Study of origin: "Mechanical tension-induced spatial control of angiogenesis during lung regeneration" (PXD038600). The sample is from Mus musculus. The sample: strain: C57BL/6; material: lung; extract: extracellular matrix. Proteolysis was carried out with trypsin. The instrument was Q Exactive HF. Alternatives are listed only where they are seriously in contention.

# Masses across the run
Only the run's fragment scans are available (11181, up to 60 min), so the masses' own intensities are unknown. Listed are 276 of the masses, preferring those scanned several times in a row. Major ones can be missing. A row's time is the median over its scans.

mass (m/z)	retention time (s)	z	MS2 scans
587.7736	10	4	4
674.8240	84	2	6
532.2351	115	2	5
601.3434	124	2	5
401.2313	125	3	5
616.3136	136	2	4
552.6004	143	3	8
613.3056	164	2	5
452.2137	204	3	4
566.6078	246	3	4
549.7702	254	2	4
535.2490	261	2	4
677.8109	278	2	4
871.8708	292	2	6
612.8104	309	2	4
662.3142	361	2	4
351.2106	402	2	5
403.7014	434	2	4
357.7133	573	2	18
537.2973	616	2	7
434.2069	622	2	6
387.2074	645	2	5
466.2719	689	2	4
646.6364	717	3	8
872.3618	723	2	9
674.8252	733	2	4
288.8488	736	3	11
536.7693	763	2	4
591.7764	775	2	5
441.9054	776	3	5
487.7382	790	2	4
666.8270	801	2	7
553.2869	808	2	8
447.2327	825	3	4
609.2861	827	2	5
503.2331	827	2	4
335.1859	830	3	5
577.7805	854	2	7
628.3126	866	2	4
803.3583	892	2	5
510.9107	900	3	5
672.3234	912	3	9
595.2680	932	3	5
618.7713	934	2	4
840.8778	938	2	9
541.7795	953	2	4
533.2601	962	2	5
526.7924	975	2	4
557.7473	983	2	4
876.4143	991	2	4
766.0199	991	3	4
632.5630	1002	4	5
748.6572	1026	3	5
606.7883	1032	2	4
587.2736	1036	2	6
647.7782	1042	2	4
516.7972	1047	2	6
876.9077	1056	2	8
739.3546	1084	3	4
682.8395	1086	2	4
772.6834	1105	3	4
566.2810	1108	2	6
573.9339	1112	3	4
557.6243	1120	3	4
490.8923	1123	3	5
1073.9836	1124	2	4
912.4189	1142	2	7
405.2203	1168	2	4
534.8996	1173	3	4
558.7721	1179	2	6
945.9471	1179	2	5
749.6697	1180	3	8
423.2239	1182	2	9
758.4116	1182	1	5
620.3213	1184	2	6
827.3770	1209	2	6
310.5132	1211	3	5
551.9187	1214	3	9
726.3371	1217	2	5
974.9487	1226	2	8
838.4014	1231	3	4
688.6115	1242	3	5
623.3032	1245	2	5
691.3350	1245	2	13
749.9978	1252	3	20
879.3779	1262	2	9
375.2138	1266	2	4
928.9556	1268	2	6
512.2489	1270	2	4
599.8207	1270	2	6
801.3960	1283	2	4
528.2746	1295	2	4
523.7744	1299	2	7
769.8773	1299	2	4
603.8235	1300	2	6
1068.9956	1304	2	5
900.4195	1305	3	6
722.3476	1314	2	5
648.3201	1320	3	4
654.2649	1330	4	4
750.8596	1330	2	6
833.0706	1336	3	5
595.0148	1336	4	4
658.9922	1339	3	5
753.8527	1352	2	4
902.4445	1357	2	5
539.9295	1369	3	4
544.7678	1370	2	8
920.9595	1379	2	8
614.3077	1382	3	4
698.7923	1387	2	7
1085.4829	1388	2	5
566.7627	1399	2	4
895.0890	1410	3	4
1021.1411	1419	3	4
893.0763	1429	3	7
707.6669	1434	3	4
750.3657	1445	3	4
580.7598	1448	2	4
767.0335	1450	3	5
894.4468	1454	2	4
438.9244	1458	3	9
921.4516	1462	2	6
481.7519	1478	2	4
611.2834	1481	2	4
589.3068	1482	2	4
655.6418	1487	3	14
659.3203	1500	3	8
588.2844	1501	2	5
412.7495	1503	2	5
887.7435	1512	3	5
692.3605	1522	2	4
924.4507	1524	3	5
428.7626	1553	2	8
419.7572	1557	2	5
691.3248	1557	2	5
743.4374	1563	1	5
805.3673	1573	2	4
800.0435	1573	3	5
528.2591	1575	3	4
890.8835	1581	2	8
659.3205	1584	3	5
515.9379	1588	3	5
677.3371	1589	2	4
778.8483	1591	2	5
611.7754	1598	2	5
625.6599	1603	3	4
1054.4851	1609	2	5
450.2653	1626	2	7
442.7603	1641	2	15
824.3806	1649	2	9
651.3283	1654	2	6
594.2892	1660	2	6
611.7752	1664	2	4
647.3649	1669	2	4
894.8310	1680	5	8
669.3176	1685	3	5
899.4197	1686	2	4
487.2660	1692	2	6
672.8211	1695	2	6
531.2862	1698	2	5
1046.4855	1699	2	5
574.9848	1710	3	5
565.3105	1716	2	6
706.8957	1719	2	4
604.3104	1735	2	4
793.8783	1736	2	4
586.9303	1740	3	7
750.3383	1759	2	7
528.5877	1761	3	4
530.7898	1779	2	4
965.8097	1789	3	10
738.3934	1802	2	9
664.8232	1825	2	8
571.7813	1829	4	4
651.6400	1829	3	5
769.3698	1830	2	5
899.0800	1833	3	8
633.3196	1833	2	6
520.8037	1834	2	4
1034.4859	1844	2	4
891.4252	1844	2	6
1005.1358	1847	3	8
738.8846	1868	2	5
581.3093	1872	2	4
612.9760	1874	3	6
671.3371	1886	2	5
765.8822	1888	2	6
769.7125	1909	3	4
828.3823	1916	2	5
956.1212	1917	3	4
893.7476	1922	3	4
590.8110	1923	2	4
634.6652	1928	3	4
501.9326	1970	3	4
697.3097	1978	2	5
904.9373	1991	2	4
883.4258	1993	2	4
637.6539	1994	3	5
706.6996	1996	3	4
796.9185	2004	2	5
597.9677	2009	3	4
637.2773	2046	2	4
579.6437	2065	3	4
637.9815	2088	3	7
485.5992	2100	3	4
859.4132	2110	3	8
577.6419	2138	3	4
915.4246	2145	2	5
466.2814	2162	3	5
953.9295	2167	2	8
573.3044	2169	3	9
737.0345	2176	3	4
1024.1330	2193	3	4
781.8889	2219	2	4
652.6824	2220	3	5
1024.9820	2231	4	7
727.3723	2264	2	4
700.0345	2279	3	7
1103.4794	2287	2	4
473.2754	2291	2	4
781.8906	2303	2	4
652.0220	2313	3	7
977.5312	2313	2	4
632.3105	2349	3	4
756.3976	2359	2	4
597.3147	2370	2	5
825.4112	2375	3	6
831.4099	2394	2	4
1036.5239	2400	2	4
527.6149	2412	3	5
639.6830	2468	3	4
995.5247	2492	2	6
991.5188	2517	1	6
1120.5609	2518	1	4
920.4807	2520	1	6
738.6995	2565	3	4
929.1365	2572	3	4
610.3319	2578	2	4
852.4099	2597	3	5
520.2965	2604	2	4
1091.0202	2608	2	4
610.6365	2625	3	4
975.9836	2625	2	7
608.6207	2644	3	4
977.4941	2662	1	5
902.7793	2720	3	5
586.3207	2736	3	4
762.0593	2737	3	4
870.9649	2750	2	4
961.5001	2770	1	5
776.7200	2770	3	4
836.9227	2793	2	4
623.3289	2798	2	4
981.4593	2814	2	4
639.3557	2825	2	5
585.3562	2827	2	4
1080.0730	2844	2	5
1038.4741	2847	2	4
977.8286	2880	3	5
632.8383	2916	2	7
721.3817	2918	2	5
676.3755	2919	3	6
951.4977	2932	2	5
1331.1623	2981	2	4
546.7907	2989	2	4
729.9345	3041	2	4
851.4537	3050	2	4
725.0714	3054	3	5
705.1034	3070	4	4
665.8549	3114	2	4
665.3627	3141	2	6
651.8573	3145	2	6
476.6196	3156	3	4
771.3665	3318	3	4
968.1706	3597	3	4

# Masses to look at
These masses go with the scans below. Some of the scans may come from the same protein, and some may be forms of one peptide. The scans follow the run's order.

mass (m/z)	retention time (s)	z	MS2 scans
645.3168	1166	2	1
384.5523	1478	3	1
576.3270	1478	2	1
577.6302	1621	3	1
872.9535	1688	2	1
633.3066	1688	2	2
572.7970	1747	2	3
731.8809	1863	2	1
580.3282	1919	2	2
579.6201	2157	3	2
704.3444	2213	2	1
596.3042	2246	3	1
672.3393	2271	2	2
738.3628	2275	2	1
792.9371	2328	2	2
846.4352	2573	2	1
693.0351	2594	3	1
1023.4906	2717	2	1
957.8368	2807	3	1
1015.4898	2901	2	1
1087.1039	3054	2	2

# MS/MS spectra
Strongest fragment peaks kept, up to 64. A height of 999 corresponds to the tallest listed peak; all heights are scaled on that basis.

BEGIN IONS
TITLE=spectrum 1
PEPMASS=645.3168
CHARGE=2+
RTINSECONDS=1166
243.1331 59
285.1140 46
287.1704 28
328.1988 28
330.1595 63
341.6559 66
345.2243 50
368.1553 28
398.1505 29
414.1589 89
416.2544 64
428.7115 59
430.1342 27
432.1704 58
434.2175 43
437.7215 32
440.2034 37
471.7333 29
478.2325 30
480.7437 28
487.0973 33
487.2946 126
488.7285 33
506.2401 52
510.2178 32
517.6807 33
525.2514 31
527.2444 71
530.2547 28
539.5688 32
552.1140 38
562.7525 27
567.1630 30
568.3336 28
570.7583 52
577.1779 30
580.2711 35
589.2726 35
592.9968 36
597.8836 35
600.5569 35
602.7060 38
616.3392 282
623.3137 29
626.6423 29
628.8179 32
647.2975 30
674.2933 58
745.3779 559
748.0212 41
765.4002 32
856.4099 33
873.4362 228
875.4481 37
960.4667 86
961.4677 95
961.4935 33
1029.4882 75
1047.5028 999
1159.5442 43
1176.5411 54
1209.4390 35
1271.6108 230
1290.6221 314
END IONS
Explained peaks:
1047.5028  y10
745.3779  y7
616.3392  y6
873.4362  y8
487.2946  y5
961.4677  y9 M+1
960.4667  y9
1029.4882  y10-H2O
527.2444  b5-H2O
416.2544  y4
330.1595  b3
428.7115  y8-NH3(2+)
243.1331  b2
674.2933  b6
432.1704  internal-ESSQ
1176.5411  y11
345.2243  y3
580.2711  y11-NH3(2+)
856.4099  y8-NH3
471.7333  y9-H2O(2+)
480.7437  y9(2+)
328.1988  y3-NH3
Leading candidate: LESSQEEAAGLR (high)
From: Ciliary rootlet coiled-coil protein 2 (Crocc2, F6XLV1)

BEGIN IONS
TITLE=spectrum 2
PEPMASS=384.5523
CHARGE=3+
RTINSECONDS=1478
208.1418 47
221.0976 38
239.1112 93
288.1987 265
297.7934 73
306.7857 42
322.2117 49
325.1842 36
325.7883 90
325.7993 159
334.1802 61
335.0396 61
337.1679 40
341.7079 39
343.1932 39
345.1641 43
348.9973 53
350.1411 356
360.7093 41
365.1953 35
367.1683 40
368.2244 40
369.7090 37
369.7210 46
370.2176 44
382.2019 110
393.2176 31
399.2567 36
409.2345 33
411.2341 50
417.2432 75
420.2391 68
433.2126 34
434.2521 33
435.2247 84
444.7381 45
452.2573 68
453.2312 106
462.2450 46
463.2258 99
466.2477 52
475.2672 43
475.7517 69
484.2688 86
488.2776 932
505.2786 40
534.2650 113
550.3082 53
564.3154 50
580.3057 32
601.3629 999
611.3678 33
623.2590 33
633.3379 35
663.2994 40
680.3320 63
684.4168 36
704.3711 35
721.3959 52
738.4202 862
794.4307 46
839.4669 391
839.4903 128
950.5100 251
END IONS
Explained peaks:
601.3629  y5
488.2776  y4
738.4202  y6
839.4669  y7
288.1987  y2
950.5100  y8-NH3
534.2650  b5-NH3
239.1112  internal-TH
484.2688  y8(2+)
417.2432  y3
475.7517  y8-NH3(2+)
420.2391  y7(2+)
721.3959  y6-NH3
411.2341  y7-H2O(2+)
369.7210  y6(2+)
475.2672  y8-H2O(2+)
360.7093  y6-H2O(2+)
367.1683  internal-QTH
343.1932  internal-LQT
325.1842  internal-LQT-H2O
Leading candidate: ALQTHLAELR (high)
From: Ciliary rootlet coiled-coil protein 2 (Crocc2, F6XLV1)

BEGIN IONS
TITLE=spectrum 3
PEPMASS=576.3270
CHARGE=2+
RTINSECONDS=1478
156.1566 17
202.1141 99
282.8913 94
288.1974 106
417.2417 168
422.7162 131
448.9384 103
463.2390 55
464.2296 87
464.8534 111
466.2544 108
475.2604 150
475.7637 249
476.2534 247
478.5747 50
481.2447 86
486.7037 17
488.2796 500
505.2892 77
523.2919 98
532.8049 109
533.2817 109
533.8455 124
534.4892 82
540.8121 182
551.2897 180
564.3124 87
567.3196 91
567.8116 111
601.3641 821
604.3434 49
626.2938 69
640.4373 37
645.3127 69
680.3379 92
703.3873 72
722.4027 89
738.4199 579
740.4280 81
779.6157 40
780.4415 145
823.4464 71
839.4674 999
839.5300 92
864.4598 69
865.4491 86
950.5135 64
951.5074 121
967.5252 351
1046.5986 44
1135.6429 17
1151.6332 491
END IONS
The same neutral mass as scan 2, at another charge and at about the same time. The peaks in common include scan 2's y2, y3, y4, y5, y6 and y7.
Explained peaks:
839.4674  y7
601.3641  y5
738.4199  y6
488.2796  y4
967.5252  y8
540.8121  y9(2+)
551.2897  b5
417.2417  y3
475.2604  y8-H2O(2+)
567.8116  parent-NH3(2+)
533.2817  b5-H2O
288.1974  y2
523.2919  a5
567.3196  parent-H2O(2+)
864.4598  b8
Leading candidate: ALQTHLAELR (high)
From: Ciliary rootlet coiled-coil protein 2 (Crocc2, F6XLV1)

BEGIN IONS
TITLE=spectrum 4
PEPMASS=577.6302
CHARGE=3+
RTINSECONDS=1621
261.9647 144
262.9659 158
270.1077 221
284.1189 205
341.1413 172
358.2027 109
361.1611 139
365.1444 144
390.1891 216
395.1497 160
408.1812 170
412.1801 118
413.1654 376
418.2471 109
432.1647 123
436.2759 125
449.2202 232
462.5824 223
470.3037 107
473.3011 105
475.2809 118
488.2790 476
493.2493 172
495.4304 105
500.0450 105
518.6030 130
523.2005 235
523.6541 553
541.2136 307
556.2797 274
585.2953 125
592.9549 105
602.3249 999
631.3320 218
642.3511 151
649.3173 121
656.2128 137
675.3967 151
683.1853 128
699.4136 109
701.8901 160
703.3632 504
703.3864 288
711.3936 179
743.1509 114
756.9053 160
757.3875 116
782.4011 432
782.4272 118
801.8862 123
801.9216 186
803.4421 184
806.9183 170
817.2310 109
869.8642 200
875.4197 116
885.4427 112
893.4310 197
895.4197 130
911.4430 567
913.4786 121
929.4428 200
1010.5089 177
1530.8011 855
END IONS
Explained peaks:
602.3249  y5
1530.8011  y13
911.4430  b8-H2O
703.3632  y6
488.2790  y4
782.4011  b7-H2O
413.1654  b4-H2O
541.2136  b5-H2O
556.2797  b10-H2O(2+)
929.4428  b8
1010.5089  b9-H2O
756.9053  y13-H2O(2+)
642.3511  y11-NH3(2+)
585.2953  y5-NH3
649.3173  b12-NH3(2+)
913.4786  y8-H2O
757.3875  y13-NH3(2+)
358.2027  internal-TQK
Leading candidate: EAETQKLEVTNAELR (fairly high)
From: Ciliary rootlet coiled-coil protein 2 (Crocc2, F6XLV1)

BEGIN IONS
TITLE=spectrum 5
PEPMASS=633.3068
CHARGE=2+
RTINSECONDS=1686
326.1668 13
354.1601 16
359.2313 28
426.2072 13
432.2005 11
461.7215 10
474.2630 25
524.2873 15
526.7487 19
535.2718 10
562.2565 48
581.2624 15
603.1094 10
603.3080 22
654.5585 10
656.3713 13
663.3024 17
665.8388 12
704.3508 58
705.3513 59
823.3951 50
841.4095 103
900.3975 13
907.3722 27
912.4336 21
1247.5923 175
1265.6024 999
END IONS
Explained peaks:
1265.6024  parent
841.4095  y7
704.3508  y6
823.3951  y7-H2O
562.2565  b5
907.3722  b8
474.2630  y4
603.3080  y5
663.3024  b6
354.1601  b3
326.1668  a3
Leading candidate: [Gln->pyro-Glu]-QELAHTEDLAR (high)
From: Ciliary rootlet coiled-coil protein 2 (Crocc2, F6XLV1)

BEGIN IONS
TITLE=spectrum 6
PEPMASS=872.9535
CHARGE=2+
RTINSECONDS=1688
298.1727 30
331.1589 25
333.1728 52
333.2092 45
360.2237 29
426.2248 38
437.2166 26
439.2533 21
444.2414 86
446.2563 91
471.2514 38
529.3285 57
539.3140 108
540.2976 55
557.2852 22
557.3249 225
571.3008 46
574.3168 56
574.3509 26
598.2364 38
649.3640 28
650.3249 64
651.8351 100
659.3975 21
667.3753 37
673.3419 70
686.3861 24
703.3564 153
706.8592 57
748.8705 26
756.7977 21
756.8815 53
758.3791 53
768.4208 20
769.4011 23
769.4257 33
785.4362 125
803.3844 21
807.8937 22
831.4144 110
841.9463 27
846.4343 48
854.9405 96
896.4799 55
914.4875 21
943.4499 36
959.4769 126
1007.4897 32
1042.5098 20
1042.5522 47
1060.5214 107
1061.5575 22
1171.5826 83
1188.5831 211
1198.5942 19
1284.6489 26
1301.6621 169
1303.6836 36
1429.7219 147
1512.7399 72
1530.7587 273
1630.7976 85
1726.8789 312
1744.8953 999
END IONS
Explained peaks:
1744.8953  parent
1530.7587  y13
557.3249  b5
1188.5831  y10
1301.6621  y11
703.3564  y6
1429.7219  y12
959.4769  y8
831.4144  y7
539.3140  b5-H2O
1060.5214  y9
446.2563  y4
444.2414  b4
1171.5826  b10
1512.7399  y13-H2O
706.8592  y12-NH3(2+)
529.3285  a5
574.3168  y5
540.2976  b5-NH3
896.4799  b8-H2O
756.8815  y13-H2O(2+)
333.1728  y3
1042.5522  b9
426.2248  b4-H2O
471.2514  internal-TQLQ
667.3753  b6-H2O
298.1727  b3-H2O
1284.6489  y11-NH3
331.1589  internal-TTQ
769.4011  b7-NH3
807.8937  y14-NH3(2+)
557.2852  y5-NH3
914.4875  b8
768.4208  b7-H2O
1042.5098  y9-H2O
Leading candidate: LTTQLQTQQEQLEGK (high)
From: Ciliary rootlet coiled-coil protein 2 (Crocc2, F6XLV1)

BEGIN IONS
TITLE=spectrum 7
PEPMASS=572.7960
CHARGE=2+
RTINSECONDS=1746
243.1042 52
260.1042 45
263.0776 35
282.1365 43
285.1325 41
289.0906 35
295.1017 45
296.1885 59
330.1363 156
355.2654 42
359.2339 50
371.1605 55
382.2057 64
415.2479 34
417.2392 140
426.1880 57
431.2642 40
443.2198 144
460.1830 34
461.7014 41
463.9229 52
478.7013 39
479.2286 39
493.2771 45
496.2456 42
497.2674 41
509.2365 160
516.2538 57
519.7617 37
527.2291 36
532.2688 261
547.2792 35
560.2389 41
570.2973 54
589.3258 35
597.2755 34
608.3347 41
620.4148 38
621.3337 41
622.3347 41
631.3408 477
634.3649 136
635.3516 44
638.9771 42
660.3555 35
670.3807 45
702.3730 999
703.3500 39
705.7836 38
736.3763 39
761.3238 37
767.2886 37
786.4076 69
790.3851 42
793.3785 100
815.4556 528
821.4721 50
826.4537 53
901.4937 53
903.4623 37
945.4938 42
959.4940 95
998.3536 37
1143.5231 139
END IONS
Explained peaks:
702.3730  y6
815.4556  y7
631.3408  y5
532.2688  y4
330.1363  b4
443.2198  b5
417.2392  y3
426.1880  b5-NH3
496.2456  b6-H2O
Leading candidate: SGGQLAVDELR (high)
From: Ciliary rootlet coiled-coil protein 2 (Crocc2, F6XLV1)

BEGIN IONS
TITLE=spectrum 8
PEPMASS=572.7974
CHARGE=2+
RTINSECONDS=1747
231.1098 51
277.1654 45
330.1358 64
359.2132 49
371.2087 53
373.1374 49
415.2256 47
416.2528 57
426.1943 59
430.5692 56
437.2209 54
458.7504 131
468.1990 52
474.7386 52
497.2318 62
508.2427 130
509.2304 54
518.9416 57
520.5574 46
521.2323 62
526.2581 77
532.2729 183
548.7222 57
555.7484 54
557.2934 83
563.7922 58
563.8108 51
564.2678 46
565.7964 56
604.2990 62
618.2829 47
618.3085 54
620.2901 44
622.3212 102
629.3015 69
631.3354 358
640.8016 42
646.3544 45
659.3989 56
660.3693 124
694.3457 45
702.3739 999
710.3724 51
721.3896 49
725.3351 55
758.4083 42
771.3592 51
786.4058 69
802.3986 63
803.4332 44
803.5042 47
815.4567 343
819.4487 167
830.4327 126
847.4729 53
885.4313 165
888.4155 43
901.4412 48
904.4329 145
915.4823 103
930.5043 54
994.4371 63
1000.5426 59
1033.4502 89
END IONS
The same precursor as scan 7 and at about the same time. Shared peaks include scan 7's b4, y4, y5, y6 and y7.
Explained peaks:
702.3739  y6
631.3354  y5
815.4567  y7
532.2729  y4
330.1358  b4
497.2318  b6-NH3
1000.5426  y9
426.1943  b5-NH3
563.7922  parent-H2O(2+)
Leading candidate: SGGQLAVDELR (high)
From: Ciliary rootlet coiled-coil protein 2 (Crocc2, F6XLV1)

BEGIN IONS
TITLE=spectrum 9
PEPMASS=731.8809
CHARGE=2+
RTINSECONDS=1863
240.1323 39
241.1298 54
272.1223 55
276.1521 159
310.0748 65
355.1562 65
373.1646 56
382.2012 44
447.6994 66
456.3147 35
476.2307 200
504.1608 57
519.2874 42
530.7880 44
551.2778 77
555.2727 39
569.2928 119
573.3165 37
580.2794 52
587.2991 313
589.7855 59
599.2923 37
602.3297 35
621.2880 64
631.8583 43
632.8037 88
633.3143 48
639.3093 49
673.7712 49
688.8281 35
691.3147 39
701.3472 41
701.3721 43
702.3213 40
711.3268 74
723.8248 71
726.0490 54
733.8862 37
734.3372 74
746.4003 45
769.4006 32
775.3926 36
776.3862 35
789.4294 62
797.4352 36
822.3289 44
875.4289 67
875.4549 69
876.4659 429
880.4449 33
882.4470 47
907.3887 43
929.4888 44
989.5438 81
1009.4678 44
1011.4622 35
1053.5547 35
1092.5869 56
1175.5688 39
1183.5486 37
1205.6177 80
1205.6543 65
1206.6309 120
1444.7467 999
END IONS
Explained peaks:
876.4659  y8
587.2991  b5
476.2307  y4
276.1521  y2
1206.6309  y11 M+1
569.2928  b5-H2O
989.5438  y9
1205.6177  y11
355.1562  b3-H2O
789.4294  y7
373.1646  b3
240.1323  b2-H2O
769.4006  b7-H2O
Leading candidate: EKDTLSLSLAEEK (high)
From: Ciliary rootlet coiled-coil protein 2 (Crocc2, F6XLV1)

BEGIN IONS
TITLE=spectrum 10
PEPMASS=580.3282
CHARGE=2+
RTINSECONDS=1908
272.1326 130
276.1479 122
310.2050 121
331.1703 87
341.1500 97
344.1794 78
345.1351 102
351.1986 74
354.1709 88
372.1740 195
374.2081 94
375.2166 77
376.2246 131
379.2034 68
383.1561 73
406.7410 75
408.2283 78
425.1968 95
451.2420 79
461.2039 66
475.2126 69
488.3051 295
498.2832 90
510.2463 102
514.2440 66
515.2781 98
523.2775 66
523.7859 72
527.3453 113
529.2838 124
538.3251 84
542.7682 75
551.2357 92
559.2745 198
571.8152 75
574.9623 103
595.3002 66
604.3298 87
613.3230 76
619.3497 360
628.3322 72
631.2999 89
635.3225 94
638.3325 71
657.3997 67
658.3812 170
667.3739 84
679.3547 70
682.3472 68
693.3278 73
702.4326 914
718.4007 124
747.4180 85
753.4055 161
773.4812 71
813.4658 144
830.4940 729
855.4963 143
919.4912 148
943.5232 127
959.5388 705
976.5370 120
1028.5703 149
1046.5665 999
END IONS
Explained peaks:
1046.5665  y9
702.4326  y6
830.4940  y7
959.5388  y8
488.3051  y4
559.2745  b5
1028.5703  y9-H2O
813.4658  y7-NH3
515.2781  y9-NH3(2+)
375.2166  y3
406.7410  y7-H2O(2+)
571.8152  parent-NH3(2+)
523.7859  y9(2+)
Leading candidate: LSEQTLLVEK (high)
From: Ciliary rootlet coiled-coil protein 2 (Crocc2, F6XLV1)

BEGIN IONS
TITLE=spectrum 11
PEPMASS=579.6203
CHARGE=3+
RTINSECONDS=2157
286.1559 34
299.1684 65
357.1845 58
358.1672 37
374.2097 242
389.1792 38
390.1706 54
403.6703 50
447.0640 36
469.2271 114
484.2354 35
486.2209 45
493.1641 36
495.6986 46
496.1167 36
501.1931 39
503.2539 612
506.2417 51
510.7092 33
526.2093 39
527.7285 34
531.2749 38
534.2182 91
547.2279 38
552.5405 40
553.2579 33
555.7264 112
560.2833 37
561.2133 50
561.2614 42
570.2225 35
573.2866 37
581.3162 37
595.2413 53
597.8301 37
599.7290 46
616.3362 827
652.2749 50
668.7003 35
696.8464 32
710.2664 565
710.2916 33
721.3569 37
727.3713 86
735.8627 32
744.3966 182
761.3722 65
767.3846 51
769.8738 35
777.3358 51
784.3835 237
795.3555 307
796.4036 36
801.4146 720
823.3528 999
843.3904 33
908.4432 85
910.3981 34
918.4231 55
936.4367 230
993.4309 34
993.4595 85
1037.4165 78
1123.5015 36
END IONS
Explained peaks:
823.3528  b7
616.3362  y5
801.4146  y7
503.2539  y4
710.2664  b6
795.3555  a7
374.2097  y3
784.3835  y7-NH3
936.4367  b8
744.3966  y6
727.3713  y6-NH3
908.4432  a8
993.4595  b9
299.1684  internal-LGQ
357.1845  y3-NH3
918.4231  b8-H2O
595.2413  b5
403.6703  b7-NH3(2+)
486.2209  y4-NH3
561.2614  b10(2+)
Leading candidate: AQEHEDLLGQLEAQR (high)
From: Ciliary rootlet coiled-coil protein 2 (Crocc2, F6XLV1)

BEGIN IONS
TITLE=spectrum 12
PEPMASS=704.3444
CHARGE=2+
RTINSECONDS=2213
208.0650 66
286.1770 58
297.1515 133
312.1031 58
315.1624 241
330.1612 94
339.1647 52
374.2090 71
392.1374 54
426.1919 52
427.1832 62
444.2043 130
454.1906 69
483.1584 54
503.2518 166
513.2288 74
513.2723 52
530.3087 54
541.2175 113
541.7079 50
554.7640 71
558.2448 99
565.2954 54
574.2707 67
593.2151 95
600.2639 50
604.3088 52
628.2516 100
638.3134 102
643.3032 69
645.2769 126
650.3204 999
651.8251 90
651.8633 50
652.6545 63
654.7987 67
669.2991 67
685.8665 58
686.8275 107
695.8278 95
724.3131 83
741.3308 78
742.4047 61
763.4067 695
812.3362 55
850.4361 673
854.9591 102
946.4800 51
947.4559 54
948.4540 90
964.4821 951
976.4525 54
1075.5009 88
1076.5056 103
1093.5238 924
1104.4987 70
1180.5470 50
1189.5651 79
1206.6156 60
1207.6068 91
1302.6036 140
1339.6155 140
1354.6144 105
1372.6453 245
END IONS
Explained peaks:
650.3204  y5
964.4821  y8
1093.5238  y9
763.4067  y6
850.4361  y7
315.1624  b3
503.2518  y4
297.1515  b3-H2O
444.2043  b4
645.2769  b6
541.2175  b5-NH3
1076.5056  y9-NH3
638.3134  y11-H2O(2+)
628.2516  b6-NH3
558.2448  b5
695.8278  parent-NH3(2+)
330.1612  internal-SLE
1075.5009  y9-H2O
1189.5651  y10-NH3
741.3308  b7-NH3
374.2090  y3
427.1832  b4-NH3
1206.6156  y10
947.4559  y8-NH3
426.1919  b4-H2O
946.4800  y8-H2O
Leading candidate: NSLENSLFEAQR (high)
From: Ciliary rootlet coiled-coil protein 2 (Crocc2, F6XLV1)

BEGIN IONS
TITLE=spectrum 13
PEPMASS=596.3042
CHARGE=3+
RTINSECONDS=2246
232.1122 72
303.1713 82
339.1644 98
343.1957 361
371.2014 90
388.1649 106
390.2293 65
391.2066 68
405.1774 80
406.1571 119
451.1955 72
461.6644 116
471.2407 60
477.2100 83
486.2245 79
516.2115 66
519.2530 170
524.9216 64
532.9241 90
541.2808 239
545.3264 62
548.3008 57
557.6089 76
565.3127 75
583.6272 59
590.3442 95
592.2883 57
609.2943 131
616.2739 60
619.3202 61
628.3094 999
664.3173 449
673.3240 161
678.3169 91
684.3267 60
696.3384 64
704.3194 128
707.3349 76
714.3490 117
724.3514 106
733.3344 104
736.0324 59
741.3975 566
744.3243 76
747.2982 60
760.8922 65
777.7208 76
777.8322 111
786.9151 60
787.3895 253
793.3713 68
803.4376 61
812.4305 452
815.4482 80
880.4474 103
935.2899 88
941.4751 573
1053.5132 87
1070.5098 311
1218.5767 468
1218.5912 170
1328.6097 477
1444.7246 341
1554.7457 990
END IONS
Explained peaks:
628.3094  y5
1554.7457  y13-H2O
941.4751  y8
741.3975  y6
1328.6097  y11-NH3
812.4305  y7
664.3173  y11-H2O(2+)
343.1957  b3
1070.5098  y9
541.2808  y4
673.3240  y11(2+)
609.2943  y10(2+)
406.1571  internal-FEE
714.3490  y12-NH3(2+)
371.2014  y6(2+)
405.1774  internal-QFE
471.2407  y8(2+)
Leading candidate: TLQVQFEEAISTHQR (high)
From: Ciliary rootlet coiled-coil protein 2 (Crocc2, F6XLV1)

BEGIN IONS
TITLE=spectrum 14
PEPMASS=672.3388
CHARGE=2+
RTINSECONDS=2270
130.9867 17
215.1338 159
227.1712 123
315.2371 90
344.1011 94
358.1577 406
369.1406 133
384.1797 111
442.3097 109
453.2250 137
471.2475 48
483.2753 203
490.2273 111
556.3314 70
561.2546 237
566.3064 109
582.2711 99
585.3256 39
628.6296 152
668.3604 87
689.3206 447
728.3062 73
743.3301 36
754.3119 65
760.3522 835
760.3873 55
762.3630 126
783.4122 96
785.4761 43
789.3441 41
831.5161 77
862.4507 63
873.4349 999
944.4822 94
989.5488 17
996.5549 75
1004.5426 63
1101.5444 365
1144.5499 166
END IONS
Explained peaks:
873.4349  y8
760.3522  y7
689.3206  y6
358.1577  b3
1101.5444  y10
561.2546  y5
215.1338  a2
453.2250  b4-H2O
490.2273  y4
566.3064  b5-H2O
783.4122  b7
471.2475  b4
743.3301  y7-NH3
Leading candidate: LEDLLAQADAER (high)
From: Ciliary rootlet coiled-coil protein 2 (Crocc2, F6XLV1)

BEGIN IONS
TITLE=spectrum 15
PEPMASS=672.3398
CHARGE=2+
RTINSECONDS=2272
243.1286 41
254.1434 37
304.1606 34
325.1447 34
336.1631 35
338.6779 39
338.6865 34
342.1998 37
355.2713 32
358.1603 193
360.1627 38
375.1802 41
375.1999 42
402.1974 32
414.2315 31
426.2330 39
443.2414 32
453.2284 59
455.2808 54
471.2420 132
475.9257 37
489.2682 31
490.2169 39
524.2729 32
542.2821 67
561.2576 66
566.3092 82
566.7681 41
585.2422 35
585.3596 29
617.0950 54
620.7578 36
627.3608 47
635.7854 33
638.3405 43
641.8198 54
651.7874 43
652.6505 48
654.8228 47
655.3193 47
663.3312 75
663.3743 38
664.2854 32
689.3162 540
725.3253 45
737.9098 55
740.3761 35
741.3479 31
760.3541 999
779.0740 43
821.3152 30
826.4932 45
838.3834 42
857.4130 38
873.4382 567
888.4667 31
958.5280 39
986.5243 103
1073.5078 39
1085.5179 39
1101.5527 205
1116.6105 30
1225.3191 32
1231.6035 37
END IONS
Same precursor as scan 14 and at about the same time. Shared peaks include scan 14's b3, b4, y4, y5, y6, y7, y8 and y10.
Explained peaks:
760.3541  y7
873.4382  y8
689.3162  y6
1101.5527  y10
358.1603  b3
471.2420  b4
986.5243  y9
566.3092  b5-H2O
663.3312  parent-H2O(2+)
542.2821  y10-H2O(2+)
561.2576  y5
453.2284  b4-H2O
375.1999  y3
490.2169  y4
342.1998  internal-DLL
336.1631  y6-H2O(2+)
304.1606  y2
Leading candidate: LEDLLAQADAER (high)
From: Ciliary rootlet coiled-coil protein 2 (Crocc2, F6XLV1)

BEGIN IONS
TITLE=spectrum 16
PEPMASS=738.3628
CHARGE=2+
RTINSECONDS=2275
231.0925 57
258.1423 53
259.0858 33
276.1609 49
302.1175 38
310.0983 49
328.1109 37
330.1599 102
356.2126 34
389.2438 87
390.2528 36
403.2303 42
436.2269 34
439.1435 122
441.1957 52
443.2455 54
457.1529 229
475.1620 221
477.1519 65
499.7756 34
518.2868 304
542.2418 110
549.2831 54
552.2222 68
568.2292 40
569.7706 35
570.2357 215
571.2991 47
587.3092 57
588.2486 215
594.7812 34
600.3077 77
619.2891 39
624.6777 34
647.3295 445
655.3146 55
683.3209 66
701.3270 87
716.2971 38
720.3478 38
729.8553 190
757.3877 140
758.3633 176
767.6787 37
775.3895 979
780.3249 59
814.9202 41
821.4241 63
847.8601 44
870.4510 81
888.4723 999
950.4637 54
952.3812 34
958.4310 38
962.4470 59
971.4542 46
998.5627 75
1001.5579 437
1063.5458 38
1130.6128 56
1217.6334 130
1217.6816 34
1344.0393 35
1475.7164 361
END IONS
Explained peaks:
888.4723  y7
775.3895  y6
647.3295  y5
1001.5579  y8
1475.7164  parent
518.2868  y4
457.1529  b4-H2O
475.1620  b4
570.2357  b5-H2O
588.2486  b5
729.8553  parent-NH3(2+)
758.3633  y6-NH3
757.3877  y6-H2O
1217.6334  y10
389.2438  y3
701.3270  b6
870.4510  y7-H2O
600.3077  y10-H2O(2+)
683.3209  b6-H2O
231.0925  a2
1130.6128  y9
443.2455  internal-SELL
276.1609  y2
958.4310  b8
328.1109  b3-H2O
356.2126  internal-ELL
436.2269  y7-NH3(2+)
259.0858  b2
Leading candidate: EESELLQEELTR (high)
From: Ciliary rootlet coiled-coil protein 2 (Crocc2, F6XLV1)

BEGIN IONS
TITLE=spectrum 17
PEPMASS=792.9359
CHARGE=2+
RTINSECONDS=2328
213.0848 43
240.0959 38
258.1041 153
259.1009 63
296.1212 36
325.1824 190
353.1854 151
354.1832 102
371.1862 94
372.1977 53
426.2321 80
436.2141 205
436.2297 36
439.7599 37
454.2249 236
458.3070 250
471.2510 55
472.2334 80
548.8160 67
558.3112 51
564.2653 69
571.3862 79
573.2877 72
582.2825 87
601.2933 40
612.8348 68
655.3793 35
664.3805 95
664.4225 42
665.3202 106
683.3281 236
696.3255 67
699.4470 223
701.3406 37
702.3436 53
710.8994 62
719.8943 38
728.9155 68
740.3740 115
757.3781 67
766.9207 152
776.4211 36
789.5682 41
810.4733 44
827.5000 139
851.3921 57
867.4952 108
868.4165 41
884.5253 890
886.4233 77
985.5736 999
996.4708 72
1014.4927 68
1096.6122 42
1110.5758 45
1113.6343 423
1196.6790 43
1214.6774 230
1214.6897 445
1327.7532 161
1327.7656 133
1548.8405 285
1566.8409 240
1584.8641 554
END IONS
Explained peaks:
985.5736  y9
884.5253  y8
1584.8641  parent
1214.6897  y11
1113.6343  y10
458.3070  y4
454.2249  b4-H2O
683.3281  b6-H2O
699.4470  y6
258.1041  b2
353.1854  b3-H2O
827.5000  y7
1327.7656  y12
867.4952  y8-NH3
664.3805  y12(2+)
371.1862  b3
582.2825  b5-H2O
472.2334  b4
571.3862  y5
886.4233  b8
996.4708  b9-H2O
1014.4927  b9
548.8160  y10-NH3(2+)
471.2510  internal-QLTQ
810.4733  y7-NH3
1196.6790  y11-H2O
1096.6122  y10-NH3
868.4165  b8-H2O
240.0959  b2-H2O
719.8943  y13-NH3(2+)
701.3406  b6
655.3793  y12-H2O(2+)
Leading candidate: EQLTQTGQQLGLIR (high)
From: Ciliary rootlet coiled-coil protein 2 (Crocc2, F6XLV1)

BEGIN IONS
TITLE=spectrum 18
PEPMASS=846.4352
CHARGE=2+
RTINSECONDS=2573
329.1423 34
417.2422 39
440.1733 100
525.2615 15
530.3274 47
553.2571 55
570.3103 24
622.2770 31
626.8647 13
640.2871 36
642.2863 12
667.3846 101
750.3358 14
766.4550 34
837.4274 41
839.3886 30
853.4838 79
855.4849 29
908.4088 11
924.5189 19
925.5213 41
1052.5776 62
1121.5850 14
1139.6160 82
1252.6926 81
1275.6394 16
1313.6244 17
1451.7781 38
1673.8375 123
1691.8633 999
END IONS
Explained peaks:
1691.8633  parent
667.3846  y5
440.1733  b4
1139.6160  y10
1252.6926  y11
853.4838  y7
1052.5776  y9
553.2571  b5
530.3274  y4
837.4274  parent-H2O(2+)
417.2422  y3
1451.7781  y13
640.2871  b6
329.1423  internal-EAQ
766.4550  y6
622.2770  b6-H2O
839.3886  b8
570.3103  y10(2+)
924.5189  y8
1275.6394  b12
525.2615  a5
750.3358  b7-H2O
1121.5850  y10-H2O
908.4088  b9-H2O
Leading candidate: [Gln->pyro-Glu]-QEAQLSQASVHLLER (high)
From: Ciliary rootlet coiled-coil protein 2 (Crocc2, F6XLV1)

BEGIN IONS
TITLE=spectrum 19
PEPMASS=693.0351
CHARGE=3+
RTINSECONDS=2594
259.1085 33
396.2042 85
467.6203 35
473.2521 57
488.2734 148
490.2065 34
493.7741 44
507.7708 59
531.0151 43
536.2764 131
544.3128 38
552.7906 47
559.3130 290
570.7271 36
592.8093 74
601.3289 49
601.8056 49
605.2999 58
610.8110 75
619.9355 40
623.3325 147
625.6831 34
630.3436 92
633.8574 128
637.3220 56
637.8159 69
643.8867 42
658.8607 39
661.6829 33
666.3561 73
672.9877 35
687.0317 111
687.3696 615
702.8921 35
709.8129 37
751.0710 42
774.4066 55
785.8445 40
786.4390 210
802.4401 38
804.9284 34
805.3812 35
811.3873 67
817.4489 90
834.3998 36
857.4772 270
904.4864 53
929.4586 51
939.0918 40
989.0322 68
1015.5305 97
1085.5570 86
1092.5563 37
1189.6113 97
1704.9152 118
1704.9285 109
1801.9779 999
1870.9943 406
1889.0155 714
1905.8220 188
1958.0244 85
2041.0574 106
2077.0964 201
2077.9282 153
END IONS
Explained peaks:
1801.9779  y17
1889.0155  y18
687.3696  y6
1870.9943  y18-H2O
559.3130  y5
857.4772  y8
786.4390  y7
488.2734  y4
536.2764  internal-PTSLH
633.8574  y12(2+)
687.0317  parent-H2O(3+)
1704.9285  y16
630.3436  y18(3+)
1958.0244  y19-H2O
610.8110  b12(2+)
637.8159  b13-NH3(2+)
811.3873  b8
637.3220  b13-H2O(2+)
601.3289  y17(3+)
601.8056  b12-H2O(2+)
802.4401  y15(2+)
1092.5563  b11
Leading candidate: TSSPTSLHPALQAVQAAIER (high)
From: Ciliary rootlet coiled-coil protein 2 (Crocc2, F6XLV1)

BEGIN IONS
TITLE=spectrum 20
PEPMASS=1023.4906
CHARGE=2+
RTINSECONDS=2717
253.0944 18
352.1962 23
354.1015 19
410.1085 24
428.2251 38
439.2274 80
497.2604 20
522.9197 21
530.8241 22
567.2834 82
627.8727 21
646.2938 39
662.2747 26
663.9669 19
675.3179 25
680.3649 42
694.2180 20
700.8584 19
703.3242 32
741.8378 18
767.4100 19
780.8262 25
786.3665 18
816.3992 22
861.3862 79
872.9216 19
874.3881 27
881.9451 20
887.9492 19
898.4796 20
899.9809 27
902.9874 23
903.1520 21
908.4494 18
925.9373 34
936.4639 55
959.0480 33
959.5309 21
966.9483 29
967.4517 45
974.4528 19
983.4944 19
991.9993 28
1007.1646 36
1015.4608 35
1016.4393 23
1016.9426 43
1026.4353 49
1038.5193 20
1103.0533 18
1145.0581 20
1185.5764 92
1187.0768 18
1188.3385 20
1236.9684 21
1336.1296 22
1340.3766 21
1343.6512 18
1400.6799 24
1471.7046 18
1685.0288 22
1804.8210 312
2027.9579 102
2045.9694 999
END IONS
Explained peaks:
2045.9694  parent
1804.8210  y16
1185.5764  y10
567.2834  y4
439.2274  y3
861.3862  b8
967.4517  y17(2+) M+1
680.3649  y5
646.2938  b5
428.2251  b3
703.3242  b6
966.9483  y17(2+)
1400.6799  y13
1038.5193  y9
1343.6512  y12
1471.7046  y14
Leading candidate: LQWM[Oxidation]AGGTFTGEALQYTR (high)
From: Collagen alpha-1(VI) chain (Col6a1, Q04857)

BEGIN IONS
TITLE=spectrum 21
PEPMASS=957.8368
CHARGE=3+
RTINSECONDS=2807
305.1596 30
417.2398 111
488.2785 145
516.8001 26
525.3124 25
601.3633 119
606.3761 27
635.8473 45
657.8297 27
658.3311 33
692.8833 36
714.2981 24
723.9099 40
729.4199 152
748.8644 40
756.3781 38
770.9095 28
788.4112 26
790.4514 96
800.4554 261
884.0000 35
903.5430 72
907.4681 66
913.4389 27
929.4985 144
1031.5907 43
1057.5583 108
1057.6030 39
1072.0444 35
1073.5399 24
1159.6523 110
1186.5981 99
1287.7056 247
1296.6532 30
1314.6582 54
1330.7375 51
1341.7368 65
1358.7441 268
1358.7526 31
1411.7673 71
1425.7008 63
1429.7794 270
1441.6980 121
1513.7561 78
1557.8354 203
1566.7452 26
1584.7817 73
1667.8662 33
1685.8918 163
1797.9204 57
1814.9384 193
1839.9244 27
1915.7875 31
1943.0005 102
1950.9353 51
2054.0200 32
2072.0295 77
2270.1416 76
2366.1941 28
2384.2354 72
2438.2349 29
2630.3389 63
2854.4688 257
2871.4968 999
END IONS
Explained peaks:
2871.4968  parent
1429.7794  b13
800.4554  y7
1287.7056  b11
1557.8354  b14
1814.9384  b16
1685.8918  b15
729.4199  y6
488.2785  y4
929.4985  y8
601.3633  y5
417.2398  y3
1159.6523  b10
1057.5583  y9
1943.0005  b17
1186.5981  y10
790.4514  b7
1513.7561  y13
2072.0295  b18
1584.7817  y14
903.5430  b8
2384.2354  b21
1411.7673  b13-H2O
1425.7008  y12-NH3
2630.3389  y23
1797.9204  b16-NH3
1314.6582  y11
1950.9353  y17-H2O
635.8473  b11-NH3(2+)
1031.5907  b9
748.8644  y13-NH3(2+)
1072.0444  b19(2+)
658.3311  y11(2+) M+1
1667.8662  b15-H2O
2054.0200  b18-H2O
1358.7526  b12
1296.6532  y11-H2O
2438.2349  b22-NH3
770.9095  b14-NH3(2+)
2366.1941  b21-H2O
657.8297  y11(2+)
Leading candidate: LQLHLGQLQQQAAQQEQEAQLALER (high)
From: Ciliary rootlet coiled-coil protein 2 (Crocc2, F6XLV1)

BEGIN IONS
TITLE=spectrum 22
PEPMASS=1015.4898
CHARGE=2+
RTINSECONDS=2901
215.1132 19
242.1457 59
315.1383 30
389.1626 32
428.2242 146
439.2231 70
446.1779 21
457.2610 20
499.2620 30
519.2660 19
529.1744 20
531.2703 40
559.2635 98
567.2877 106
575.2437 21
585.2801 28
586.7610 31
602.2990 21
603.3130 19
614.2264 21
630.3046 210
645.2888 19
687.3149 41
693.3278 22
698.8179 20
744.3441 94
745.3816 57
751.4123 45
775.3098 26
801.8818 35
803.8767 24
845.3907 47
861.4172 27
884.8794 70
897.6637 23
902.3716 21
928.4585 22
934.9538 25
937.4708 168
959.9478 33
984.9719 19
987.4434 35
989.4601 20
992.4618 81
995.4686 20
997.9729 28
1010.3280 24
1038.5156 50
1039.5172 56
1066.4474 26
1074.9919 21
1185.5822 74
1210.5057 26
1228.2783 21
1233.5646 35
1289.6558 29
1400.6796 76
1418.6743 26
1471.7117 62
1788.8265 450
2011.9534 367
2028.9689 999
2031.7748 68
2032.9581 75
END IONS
Relative to scan 20, the neutral mass is about 16.00 Da lighter. Shared peaks include that scan's b3, y3, y4, y9, y10, y13 and y14. Moved by the same mass: that scan's b5 to 630.3046, b6 to 687.3149, b8 to 845.3907, y16 to 1788.8265.
Explained peaks:
1788.8265  y16
630.3046  b5
937.4708  y8
428.2242  b3
567.2877  y4
559.2635  b4
744.3441  b7
992.4618  b9
1400.6796  y13
1185.5822  y10
439.2231  y3
1471.7117  y14
242.1457  b2
1039.5172  y9 M+1
1038.5156  y9
845.3907  b8
751.4123  y6
687.3149  b6
531.2703  a4
801.8818  y15(2+)
389.1626  internal-WMA
Leading candidate: LQWMAGGTFTGEALQYTR (high)
From: Collagen alpha-1(VI) chain (Col6a1, Q04857)

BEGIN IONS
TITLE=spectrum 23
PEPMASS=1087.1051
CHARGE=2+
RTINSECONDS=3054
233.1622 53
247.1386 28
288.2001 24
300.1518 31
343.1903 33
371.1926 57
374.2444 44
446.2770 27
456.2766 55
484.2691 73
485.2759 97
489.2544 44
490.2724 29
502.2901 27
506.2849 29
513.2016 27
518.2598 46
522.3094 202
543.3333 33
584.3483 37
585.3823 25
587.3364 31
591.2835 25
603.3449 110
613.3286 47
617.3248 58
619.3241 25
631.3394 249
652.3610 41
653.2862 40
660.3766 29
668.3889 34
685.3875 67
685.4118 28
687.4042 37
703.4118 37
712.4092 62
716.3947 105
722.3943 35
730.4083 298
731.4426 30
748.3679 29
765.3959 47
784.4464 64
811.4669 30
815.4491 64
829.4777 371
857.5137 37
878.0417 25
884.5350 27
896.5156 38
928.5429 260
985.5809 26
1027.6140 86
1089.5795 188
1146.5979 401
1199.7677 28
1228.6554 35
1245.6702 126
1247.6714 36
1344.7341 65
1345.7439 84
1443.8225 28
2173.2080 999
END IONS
Explained peaks:
2173.2080  parent
1146.5979  y10
829.4777  b8
730.4083  b7
928.5429  b9
631.3394  b6
522.3094  y4
1089.5795  y9
1245.6702  y11
603.3449  a6
1027.6140  b10
1345.7439  y12 M+1
484.2691  b5
1344.7341  y12
712.4092  b7-H2O
371.1926  b4
456.2766  a5
613.3286  b6-H2O
765.3959  y6
722.3943  y13(2+)
1228.6554  y11-NH3
300.1518  internal-GIE
811.4669  b8-H2O
748.3679  y6-NH3
1443.8225  y13
288.2001  y2
Leading candidate: AGIEIFVVVVGPQVNEPHIR (high)
From: Collagen alpha-1(VI) chain (Col6a1, Q04857)

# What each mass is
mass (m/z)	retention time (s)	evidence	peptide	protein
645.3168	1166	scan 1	LESSQEEAAGLR	Crocc2
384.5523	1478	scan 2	ALQTHLAELR	Crocc2
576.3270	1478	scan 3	ALQTHLAELR	Crocc2
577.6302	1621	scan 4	EAETQKLEVTNAELR	Crocc2
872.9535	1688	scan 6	LTTQLQTQQEQLEGK	Crocc2
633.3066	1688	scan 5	[Gln->pyro-Glu]-QELAHTEDLAR	Crocc2
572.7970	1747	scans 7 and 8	SGGQLAVDELR	Crocc2
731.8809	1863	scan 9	EKDTLSLSLAEEK	Crocc2
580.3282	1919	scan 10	LSEQTLLVEK	Crocc2
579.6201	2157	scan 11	AQEHEDLLGQLEAQR	Crocc2
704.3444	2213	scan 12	NSLENSLFEAQR	Crocc2
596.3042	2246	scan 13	TLQVQFEEAISTHQR	Crocc2
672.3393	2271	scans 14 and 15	LEDLLAQADAER	Crocc2
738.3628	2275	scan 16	EESELLQEELTR	Crocc2
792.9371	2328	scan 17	EQLTQTGQQLGLIR	Crocc2
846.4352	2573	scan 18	[Gln->pyro-Glu]-QEAQLSQASVHLLER	Crocc2
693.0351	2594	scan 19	TSSPTSLHPALQAVQAAIER	Crocc2
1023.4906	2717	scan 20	LQWM[Oxidation]AGGTFTGEALQYTR	Col6a1
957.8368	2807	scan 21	LQLHLGQLQQQAAQQEQEAQLALER	Crocc2
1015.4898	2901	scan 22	LQWMAGGTFTGEALQYTR	Col6a1
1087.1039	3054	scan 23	AGIEIFVVVVGPQVNEPHIR	Col6a1

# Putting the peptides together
- Scans 1, 2, 3, 4, 5, 6, 7, 8, 9, 10, 11, 12, 13, 14, 15, 16, 17, 18, 19 and 21: 17 peptides of Ciliary rootlet coiled-coil protein 2 (Crocc2, F6XLV1). These scans cover residues 90-113, 230-239, 311-320, 347-357, 416-435, 447-458, 479-508, 528-542, 690-703, 812-838, 867-902, 906-918 and 1016-1030 of its 1638 residues.
- Scans 20, 22 and 23: 2 peptides of Collagen alpha-1(VI) chain (Col6a1, Q04857). These scans cover residues 693-710 and 962-981 of its 1025 residues.